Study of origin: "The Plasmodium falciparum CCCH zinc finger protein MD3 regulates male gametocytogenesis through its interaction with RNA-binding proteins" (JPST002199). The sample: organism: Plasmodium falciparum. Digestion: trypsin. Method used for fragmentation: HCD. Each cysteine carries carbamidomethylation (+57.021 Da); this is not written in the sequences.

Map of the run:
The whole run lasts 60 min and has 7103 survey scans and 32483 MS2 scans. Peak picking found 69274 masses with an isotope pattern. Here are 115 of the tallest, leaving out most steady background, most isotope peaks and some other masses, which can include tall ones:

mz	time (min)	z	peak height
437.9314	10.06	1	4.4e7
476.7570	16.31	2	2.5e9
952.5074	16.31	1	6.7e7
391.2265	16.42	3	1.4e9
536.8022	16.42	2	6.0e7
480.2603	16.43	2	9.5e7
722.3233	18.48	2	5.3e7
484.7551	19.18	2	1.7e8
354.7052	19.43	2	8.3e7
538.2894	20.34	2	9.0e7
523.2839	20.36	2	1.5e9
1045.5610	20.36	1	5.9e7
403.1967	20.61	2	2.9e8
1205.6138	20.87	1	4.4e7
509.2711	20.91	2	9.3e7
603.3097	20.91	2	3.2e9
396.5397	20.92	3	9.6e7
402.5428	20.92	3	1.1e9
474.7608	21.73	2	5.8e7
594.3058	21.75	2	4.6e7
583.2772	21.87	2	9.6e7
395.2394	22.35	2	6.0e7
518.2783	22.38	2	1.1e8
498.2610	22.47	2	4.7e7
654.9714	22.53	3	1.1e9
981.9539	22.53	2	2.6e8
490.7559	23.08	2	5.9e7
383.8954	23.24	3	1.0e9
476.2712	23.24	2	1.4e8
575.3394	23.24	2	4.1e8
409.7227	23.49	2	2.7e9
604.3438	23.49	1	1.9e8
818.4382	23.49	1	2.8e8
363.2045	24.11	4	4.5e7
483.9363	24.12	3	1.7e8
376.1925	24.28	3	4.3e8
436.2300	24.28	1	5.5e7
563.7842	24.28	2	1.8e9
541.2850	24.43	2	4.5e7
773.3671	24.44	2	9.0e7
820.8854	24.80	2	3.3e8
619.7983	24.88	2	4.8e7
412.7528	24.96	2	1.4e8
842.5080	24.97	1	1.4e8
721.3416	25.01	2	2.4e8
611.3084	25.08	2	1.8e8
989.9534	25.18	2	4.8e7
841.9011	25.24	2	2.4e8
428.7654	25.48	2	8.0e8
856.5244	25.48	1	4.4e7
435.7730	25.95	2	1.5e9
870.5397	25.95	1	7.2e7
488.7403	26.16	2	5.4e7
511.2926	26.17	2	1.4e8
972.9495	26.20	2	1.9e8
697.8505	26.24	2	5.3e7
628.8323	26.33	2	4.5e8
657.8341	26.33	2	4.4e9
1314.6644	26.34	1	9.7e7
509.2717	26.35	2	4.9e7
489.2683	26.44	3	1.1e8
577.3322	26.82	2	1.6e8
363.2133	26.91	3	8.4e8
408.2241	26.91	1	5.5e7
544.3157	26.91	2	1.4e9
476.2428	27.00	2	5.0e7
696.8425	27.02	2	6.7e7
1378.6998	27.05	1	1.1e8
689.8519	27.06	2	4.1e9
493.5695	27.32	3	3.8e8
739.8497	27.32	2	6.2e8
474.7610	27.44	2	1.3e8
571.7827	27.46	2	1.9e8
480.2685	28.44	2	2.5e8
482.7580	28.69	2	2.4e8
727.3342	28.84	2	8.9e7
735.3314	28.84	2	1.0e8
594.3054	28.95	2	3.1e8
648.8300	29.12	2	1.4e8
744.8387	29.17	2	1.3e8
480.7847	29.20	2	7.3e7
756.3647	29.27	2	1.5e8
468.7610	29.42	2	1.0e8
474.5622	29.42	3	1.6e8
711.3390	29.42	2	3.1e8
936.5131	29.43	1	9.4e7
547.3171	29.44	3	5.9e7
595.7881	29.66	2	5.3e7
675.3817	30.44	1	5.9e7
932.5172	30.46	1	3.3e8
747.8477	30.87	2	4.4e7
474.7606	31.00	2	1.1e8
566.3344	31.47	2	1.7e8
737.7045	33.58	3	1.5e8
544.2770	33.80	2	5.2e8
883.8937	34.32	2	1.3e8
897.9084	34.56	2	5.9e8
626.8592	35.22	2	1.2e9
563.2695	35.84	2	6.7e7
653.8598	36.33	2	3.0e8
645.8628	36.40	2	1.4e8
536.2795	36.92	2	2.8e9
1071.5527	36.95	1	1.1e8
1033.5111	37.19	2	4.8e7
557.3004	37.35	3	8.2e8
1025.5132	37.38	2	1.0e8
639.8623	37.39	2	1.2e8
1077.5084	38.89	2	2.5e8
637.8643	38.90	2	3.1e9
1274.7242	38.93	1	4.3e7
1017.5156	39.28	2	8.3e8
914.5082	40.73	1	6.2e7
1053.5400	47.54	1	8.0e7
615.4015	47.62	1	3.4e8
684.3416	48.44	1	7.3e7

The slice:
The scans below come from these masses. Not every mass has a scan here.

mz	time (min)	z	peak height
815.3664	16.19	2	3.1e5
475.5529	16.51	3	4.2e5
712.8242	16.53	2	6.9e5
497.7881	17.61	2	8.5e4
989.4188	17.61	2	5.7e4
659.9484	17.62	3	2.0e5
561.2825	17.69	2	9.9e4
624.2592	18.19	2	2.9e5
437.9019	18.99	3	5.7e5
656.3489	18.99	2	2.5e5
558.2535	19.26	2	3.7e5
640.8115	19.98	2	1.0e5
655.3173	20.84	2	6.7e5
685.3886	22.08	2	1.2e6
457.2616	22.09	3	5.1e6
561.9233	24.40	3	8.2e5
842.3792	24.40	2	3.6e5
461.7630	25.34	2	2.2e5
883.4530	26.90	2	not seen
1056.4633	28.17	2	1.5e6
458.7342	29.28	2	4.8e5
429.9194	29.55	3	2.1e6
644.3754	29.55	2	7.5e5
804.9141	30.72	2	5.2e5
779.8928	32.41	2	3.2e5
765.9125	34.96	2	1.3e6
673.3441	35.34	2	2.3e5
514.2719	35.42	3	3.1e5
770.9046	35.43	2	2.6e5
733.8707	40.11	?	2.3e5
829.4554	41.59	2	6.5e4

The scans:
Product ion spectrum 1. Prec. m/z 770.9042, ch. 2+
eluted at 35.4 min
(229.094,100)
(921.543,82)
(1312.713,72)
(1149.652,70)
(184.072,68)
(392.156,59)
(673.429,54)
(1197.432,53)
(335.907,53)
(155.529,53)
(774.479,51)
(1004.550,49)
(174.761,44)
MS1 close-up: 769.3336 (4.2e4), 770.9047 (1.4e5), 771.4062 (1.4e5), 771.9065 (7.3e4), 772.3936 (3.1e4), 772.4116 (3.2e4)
ID: NNYDIFTLGDIKK
Confidence: 90%
Ions assigned:
229.094  b_2
392.156  b_3
673.429  y_6
774.479  y_7
921.543  y_8
1149.652  y_10
1312.713  y_11

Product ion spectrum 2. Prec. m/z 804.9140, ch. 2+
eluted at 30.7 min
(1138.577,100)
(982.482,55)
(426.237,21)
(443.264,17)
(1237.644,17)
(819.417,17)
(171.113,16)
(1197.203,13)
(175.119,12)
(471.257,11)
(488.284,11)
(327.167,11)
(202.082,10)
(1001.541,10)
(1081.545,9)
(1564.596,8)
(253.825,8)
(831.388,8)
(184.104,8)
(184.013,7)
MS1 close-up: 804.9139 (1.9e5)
ID: LGSNVGVYTTEALER
Confidence: 99%
Ions assigned:
171.113  b_2
175.119  y_1
202.082  internal SN
443.264  a_5
471.257  b_5
488.284  y_4
819.417  y_7
982.482  y_8
1081.545  y_9
1138.577  y_10
1237.644  y_11

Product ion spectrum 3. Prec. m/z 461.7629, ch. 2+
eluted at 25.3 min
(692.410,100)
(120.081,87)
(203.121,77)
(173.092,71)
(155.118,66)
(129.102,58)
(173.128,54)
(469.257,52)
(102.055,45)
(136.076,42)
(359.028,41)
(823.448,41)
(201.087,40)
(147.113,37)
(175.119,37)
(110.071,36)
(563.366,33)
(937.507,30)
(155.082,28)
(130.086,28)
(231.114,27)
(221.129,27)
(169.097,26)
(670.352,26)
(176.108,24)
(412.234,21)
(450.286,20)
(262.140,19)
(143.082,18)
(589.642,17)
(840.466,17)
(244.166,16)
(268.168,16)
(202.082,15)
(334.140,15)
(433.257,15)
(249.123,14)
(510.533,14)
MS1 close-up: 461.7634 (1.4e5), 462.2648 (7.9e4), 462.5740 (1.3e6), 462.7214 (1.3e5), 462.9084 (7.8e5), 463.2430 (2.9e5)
ID: VMEIFKR
Confidence: 98%
Ions assigned:
102.055  imm(E)
120.081  imm(F)
175.119  y_1
203.121  a_2
231.114  b_2
412.234  y_6^2
433.257  y_3-NH3
450.286  y_3
563.366  y_4
692.410  y_5
823.448  y_6

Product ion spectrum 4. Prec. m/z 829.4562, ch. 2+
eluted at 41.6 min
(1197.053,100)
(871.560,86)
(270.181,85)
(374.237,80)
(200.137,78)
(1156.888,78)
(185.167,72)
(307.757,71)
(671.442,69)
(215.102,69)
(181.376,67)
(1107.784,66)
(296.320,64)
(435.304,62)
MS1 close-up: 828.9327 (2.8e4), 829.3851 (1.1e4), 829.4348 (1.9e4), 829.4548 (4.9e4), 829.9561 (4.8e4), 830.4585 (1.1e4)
ID: VDEESNLSILALNLK
Confidence: 90%
Ions assigned:
215.102  b_2
374.237  y_3
671.442  y_6
871.560  y_8

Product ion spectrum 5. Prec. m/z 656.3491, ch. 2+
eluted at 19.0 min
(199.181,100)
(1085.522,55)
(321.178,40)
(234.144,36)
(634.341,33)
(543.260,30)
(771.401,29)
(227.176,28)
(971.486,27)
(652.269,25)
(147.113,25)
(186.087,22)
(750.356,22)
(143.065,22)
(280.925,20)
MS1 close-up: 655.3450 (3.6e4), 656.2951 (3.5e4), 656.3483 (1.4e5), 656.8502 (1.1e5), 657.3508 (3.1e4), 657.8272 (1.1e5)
ID: LINAEHEAISSK
Confidence: 99%
Ions assigned:
147.113  y_1
186.087  internal NA
199.181  a_2
227.176  b_2
234.144  y_2
321.178  y_3
543.260  y_10^2
634.341  y_6
771.401  y_7
971.486  y_9
1085.522  y_10

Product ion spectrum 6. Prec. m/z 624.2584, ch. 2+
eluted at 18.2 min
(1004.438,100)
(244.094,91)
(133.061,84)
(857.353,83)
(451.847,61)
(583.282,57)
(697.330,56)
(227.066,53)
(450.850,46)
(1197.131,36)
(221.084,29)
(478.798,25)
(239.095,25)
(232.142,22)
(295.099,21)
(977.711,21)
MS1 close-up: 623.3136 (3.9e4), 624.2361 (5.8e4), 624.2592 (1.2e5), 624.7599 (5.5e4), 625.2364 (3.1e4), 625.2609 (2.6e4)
ID: DQFCNSTYGR
Confidence: 99%
Ions assigned:
227.066  b_2-NH3
232.142  y_2
244.094  b_2
583.282  y_5
697.330  y_6
857.353  y_7
1004.438  y_8

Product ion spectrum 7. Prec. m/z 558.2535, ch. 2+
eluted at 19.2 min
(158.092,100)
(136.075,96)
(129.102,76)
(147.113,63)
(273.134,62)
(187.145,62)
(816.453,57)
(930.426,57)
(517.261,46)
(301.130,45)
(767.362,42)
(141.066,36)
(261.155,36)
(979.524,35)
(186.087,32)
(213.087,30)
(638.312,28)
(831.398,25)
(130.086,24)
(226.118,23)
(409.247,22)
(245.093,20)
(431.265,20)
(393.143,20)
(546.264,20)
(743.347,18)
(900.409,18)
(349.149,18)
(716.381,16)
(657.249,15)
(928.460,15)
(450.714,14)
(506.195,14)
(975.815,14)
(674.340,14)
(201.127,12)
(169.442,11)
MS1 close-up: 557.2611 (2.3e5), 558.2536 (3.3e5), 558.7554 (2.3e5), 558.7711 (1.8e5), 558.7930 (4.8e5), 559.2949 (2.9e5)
ID: NAYENDYVK
Confidence: 99%
Ions assigned:
129.102  y_1-H2O
130.086  y_1-NH3
136.075  imm(Y)
147.113  y_1
158.092  a_2
186.087  b_2
349.149  b_3
393.143  internal NDY
409.247  y_3
638.312  y_5
767.362  y_6
930.426  y_7

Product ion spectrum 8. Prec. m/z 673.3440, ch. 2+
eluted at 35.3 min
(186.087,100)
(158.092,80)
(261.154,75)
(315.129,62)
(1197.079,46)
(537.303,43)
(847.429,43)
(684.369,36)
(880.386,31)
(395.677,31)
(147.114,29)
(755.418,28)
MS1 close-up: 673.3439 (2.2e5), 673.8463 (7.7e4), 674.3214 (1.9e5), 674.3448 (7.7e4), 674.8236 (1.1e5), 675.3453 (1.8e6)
ID: NAEALYFYINK
Confidence: 99%
Ions assigned:
147.114  y_1
158.092  a_2
186.087  b_2
261.154  y_2
315.129  b_3
537.303  y_4
684.369  y_5
847.429  y_6

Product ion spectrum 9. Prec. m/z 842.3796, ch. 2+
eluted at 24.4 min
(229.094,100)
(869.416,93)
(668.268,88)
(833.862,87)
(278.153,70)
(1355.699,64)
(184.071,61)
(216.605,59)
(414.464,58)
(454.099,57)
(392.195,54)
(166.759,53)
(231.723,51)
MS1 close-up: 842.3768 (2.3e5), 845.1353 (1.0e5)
ID: NNTSNHFYNSLNMK
Confidence: 90%
Ions assigned:
229.094  b_2
278.153  y_2
392.195  y_3
668.268  b_6
833.862  prec-NH3^2
869.416  y_7

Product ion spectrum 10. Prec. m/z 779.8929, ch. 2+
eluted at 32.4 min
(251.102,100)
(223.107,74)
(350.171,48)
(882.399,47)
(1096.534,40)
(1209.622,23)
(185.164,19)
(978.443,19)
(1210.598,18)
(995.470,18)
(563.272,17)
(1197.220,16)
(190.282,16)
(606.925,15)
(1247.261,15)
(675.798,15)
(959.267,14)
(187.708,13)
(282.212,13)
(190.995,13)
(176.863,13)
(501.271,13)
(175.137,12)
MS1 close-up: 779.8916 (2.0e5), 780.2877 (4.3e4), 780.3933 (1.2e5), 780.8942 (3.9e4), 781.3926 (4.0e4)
ID: SYVITLTSMNNSTK
Confidence: 90%
Ions assigned:
223.107  a_2
251.102  b_2
350.171  b_3
563.272  y_5
882.399  y_8
978.443  y_9-NH3
995.470  y_9
1096.534  y_10
1209.622  y_11

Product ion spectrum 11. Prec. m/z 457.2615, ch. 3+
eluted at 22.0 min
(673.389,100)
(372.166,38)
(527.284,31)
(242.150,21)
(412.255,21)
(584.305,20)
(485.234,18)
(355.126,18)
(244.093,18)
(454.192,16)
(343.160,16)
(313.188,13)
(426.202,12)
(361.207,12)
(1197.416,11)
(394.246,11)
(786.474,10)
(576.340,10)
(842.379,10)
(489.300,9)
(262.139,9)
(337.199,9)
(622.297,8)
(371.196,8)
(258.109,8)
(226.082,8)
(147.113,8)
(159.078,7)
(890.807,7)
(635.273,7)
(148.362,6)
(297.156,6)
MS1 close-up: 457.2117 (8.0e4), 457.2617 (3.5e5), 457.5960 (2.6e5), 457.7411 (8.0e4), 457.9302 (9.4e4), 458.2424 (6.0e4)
ID: IQENVIPSKVDK
Confidence: 99%
Ions assigned:
147.113  y_1
226.082  internal EN-H2O
242.150  b_2
244.093  internal EN
258.109  internal QE
262.139  y_2
313.188  internal PSK
337.199  y_6^2
343.160  internal ENV
361.207  y_3
371.196  b_3
412.255  internal PSKV
485.234  b_4
489.300  y_4
527.284  internal PSKVD
576.340  y_5
584.305  b_5
673.389  y_6
786.474  y_7

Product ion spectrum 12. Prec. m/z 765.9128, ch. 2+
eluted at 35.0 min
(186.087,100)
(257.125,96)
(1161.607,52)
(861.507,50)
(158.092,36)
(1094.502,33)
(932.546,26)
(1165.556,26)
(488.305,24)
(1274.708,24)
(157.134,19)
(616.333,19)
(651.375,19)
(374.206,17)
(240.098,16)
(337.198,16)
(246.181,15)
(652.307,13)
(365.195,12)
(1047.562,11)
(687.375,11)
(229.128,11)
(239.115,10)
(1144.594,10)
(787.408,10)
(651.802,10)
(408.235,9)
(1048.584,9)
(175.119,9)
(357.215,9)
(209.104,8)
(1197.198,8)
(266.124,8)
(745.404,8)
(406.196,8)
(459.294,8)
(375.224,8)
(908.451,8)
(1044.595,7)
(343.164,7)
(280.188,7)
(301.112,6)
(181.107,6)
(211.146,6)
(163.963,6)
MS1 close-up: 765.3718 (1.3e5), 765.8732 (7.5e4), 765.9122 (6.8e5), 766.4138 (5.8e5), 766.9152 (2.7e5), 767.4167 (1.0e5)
ID: NAAINDAPLYIEVK
Confidence: 99%
Ions assigned:
158.092  a_2
186.087  b_2
229.128  a_3
239.115  b_3-H2O
240.098  b_3-NH3
246.181  y_2
257.125  b_3
301.112  internal NDA
357.215  y_3-H2O
374.206  internal PLY
375.224  y_3
406.196  internal YIE
488.305  y_4
616.333  internal PLYIE
651.375  y_5
652.307  b_7-H2O
861.507  y_7
932.546  y_8
1047.562  y_9
1144.594  y_10-NH3
1161.607  y_10
1274.708  y_11

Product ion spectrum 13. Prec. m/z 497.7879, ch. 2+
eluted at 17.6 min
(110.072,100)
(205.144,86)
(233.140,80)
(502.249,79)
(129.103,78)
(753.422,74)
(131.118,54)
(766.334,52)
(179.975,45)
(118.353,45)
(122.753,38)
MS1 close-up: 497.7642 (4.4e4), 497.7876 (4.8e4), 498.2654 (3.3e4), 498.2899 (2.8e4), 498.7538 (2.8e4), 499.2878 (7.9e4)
ID: KKVHEPEK
Confidence: 45%
Ions assigned:
110.072  imm(H)
129.103  y_1-H2O
502.249  y_4

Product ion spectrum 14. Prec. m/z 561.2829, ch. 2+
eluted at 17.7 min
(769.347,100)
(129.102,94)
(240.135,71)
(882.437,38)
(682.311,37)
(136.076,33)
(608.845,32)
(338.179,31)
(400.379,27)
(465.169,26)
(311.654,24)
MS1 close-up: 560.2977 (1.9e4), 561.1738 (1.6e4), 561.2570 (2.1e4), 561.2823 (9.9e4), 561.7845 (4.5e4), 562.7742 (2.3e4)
ID: (pyro)-QKISSQEYR
Confidence: 99%
Ions assigned:
136.076  imm(Y)
240.135  b_2
338.179  y_2
682.311  y_5
769.347  y_6
882.437  y_7

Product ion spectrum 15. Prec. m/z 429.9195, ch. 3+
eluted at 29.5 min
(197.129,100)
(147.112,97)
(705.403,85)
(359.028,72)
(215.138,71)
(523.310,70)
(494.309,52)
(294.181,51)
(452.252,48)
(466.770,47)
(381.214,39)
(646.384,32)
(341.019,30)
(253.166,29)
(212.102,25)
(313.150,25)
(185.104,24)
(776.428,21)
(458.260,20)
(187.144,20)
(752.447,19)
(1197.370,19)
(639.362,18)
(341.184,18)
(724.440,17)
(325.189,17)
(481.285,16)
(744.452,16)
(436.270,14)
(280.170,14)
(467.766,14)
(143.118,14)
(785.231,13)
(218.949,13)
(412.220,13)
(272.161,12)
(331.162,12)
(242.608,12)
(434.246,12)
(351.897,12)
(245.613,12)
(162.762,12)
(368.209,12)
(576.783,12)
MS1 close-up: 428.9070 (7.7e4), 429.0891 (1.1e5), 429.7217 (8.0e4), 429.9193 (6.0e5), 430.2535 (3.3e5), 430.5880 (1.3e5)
ID: EIIRPNIASFK
Confidence: 99%
Ions assigned:
147.112  y_1
212.102  internal PN
215.138  a_2
272.161  internal IAS
294.181  y_2
325.189  internal PNI
381.214  y_3
434.246  y_4-H2O
452.252  y_4
458.260  y_8-NH3^2
466.770  y_8^2
481.285  internal IRPN
494.309  b_4-H2O
523.310  y_9^2
705.403  b_6-H2O
776.428  y_7

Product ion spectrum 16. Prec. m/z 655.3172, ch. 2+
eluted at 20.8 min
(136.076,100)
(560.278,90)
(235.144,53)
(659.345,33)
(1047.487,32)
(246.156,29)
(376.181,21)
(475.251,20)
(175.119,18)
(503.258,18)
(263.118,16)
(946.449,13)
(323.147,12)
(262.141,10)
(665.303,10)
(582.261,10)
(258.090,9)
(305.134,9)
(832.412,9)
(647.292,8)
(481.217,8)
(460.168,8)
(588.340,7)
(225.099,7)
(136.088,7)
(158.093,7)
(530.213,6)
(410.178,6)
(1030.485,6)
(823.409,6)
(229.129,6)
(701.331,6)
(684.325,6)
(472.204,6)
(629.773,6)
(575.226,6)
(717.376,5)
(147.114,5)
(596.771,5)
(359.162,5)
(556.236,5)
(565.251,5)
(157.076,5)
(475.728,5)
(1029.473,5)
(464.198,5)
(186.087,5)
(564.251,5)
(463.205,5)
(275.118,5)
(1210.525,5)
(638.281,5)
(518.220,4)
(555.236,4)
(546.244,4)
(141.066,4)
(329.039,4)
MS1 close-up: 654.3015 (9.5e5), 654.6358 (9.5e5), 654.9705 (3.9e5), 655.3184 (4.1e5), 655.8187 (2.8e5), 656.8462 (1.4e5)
ID: VYTNDEIVNDK
Confidence: 99%
Ions assigned:
136.076  imm(Y)
147.114  y_1
235.144  a_2
262.141  y_2
359.162  y_3-NH3
376.181  y_3
460.168  internal TNDE
472.204  internal NDEI
475.251  y_4
588.340  y_5
596.771  y_10-H2O^2
717.376  y_6
832.412  y_7
946.449  y_8
1029.473  y_9-H2O
1030.485  b_9-H2O
1047.487  y_9

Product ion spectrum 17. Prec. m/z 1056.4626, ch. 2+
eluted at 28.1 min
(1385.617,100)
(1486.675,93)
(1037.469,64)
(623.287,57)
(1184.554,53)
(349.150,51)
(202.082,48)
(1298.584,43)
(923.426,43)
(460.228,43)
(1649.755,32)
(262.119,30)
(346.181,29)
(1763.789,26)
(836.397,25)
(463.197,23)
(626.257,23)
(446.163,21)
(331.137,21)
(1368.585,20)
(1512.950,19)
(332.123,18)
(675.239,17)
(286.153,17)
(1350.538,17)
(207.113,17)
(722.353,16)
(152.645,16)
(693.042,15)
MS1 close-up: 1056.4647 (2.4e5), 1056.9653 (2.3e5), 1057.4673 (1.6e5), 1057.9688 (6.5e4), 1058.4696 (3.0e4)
ID: NSFNYTSNFNSNVYNGNR
Confidence: 99%
Ions assigned:
202.082  b_2
262.119  internal FN
331.137  b_3-H2O
332.123  b_3-NH3
346.181  y_3
349.150  b_3
446.163  b_4-NH3
460.228  y_4
463.197  b_4
623.287  y_5
626.257  b_5
722.353  y_6
836.397  y_7
923.426  y_8
1037.469  y_9
1184.554  y_10
1298.584  y_11
1368.585  y_12-NH3
1385.617  y_12
1486.675  y_13
1649.755  y_14
1763.789  y_15

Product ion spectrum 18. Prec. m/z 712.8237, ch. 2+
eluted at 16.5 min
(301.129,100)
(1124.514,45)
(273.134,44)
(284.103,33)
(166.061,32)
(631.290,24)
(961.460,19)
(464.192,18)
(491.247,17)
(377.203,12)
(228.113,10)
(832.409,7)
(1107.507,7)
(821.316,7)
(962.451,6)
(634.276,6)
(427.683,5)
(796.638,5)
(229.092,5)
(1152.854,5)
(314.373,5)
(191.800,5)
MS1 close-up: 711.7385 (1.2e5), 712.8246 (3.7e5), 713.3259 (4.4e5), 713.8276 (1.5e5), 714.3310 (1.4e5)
ID: YHYENNINTEK
Confidence: 99%
Ions assigned:
229.092  internal NN
273.134  a_2
301.129  b_2
377.203  y_3
464.192  b_3
491.247  y_4
631.290  y_10^2
821.316  b_6
832.409  y_7
961.460  y_8
1107.507  y_9-NH3
1124.514  y_9

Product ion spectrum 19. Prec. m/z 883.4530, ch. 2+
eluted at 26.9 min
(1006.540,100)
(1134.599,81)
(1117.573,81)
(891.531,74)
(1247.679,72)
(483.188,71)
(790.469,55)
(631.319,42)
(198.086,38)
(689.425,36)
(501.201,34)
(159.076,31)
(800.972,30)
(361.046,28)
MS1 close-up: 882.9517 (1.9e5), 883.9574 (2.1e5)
ID: ASGTSNLQDTTTTNLIK isolated at M+1
Confidence: 90%
Ions assigned:
159.076  b_2
198.086  b_3-H2O
501.201  b_6-NH3
689.425  y_6
790.469  y_7
1006.540  y_9
1117.573  y_10-NH3
1134.599  y_10
1247.679  y_11

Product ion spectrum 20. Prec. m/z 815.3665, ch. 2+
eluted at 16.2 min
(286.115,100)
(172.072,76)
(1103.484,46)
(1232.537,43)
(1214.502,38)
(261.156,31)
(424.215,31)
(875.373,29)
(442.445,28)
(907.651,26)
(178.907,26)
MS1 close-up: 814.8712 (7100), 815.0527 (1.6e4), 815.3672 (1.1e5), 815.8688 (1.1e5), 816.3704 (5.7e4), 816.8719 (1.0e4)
ID: NGNIQNNSSNYYNK
Confidence: 90%
Ions assigned:
172.072  b_2
261.156  y_2
286.115  b_3
424.215  y_3
875.373  y_7
1103.484  y_9
1214.502  y_10-NH3

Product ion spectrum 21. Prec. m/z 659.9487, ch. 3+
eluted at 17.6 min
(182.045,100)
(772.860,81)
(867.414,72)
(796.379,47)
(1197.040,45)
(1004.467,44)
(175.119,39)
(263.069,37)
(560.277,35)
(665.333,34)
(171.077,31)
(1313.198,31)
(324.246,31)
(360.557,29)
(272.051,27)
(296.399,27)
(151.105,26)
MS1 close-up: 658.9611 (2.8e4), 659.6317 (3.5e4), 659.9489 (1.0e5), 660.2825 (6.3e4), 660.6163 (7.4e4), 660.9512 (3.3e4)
ID: DM(ox)GNPSNNQHAMNNVYR
Confidence: 90%
Ions assigned:
175.119  y_1
263.069  b_2
665.333  y_5
772.860  y_13^2
796.379  y_6
867.414  y_7
1004.467  y_8

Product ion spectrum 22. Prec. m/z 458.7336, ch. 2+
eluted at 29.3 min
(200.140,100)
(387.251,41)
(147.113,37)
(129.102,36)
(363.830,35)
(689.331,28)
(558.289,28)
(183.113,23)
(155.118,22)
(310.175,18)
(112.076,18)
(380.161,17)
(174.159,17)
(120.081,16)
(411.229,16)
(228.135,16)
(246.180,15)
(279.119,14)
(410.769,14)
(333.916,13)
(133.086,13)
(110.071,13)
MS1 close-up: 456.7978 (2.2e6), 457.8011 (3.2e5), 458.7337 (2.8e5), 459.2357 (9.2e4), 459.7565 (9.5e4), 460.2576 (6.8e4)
ID: NIMFTYK
Confidence: 99%
Ions assigned:
120.081  imm(F)
129.102  y_1-H2O
147.113  y_1
200.140  a_2
228.135  b_2
279.119  internal MF
310.175  y_2
380.161  internal MFT
411.229  y_3
558.289  y_4
689.331  y_5

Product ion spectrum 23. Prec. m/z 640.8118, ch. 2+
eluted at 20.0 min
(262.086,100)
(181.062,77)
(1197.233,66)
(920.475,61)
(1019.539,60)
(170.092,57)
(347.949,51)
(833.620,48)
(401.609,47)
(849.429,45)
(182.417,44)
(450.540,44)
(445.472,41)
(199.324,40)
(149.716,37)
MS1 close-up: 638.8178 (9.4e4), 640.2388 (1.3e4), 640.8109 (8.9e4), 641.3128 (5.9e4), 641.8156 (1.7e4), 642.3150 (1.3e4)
ID: NM(ox)VASINDVSSK
Confidence: 90%
Ions assigned:
262.086  b_2
849.429  y_8
920.475  y_9
1019.539  y_10

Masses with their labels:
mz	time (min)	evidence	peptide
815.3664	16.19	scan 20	NGNIQNNSSNYYNK
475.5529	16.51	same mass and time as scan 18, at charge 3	YHYENNINTEK
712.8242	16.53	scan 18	YHYENNINTEK
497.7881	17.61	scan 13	KKVHEPEK (only a guess)
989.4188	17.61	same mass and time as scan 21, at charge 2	DM(ox)GNPSNNQHAMNNVYR
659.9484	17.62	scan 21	DM(ox)GNPSNNQHAMNNVYR
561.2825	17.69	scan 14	(pyro)-QKISSQEYR
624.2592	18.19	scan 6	DQFCNSTYGR
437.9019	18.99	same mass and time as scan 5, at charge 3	LINAEHEAISSK
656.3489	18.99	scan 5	LINAEHEAISSK
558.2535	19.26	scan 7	NAYENDYVK
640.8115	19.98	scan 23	NM(ox)VASINDVSSK
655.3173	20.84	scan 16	VYTNDEIVNDK
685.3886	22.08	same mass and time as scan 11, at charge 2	IQENVIPSKVDK
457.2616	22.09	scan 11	IQENVIPSKVDK
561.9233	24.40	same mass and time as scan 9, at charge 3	NNTSNHFYNSLNMK
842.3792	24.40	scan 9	NNTSNHFYNSLNMK
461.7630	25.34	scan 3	VMEIFKR
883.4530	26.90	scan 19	ASGTSNLQDTTTTNLIK isolated at M+1
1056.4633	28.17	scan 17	NSFNYTSNFNSNVYNGNR
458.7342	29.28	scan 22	NIMFTYK
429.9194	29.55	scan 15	EIIRPNIASFK
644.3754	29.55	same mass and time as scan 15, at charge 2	EIIRPNIASFK
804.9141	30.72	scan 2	LGSNVGVYTTEALER
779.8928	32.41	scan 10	SYVITLTSMNNSTK
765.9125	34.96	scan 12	NAAINDAPLYIEVK
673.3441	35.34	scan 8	NAEALYFYINK
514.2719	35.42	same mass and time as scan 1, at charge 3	NNYDIFTLGDIKK
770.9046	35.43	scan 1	NNYDIFTLGDIKK
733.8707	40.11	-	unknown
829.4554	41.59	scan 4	VDEESNLSILALNLK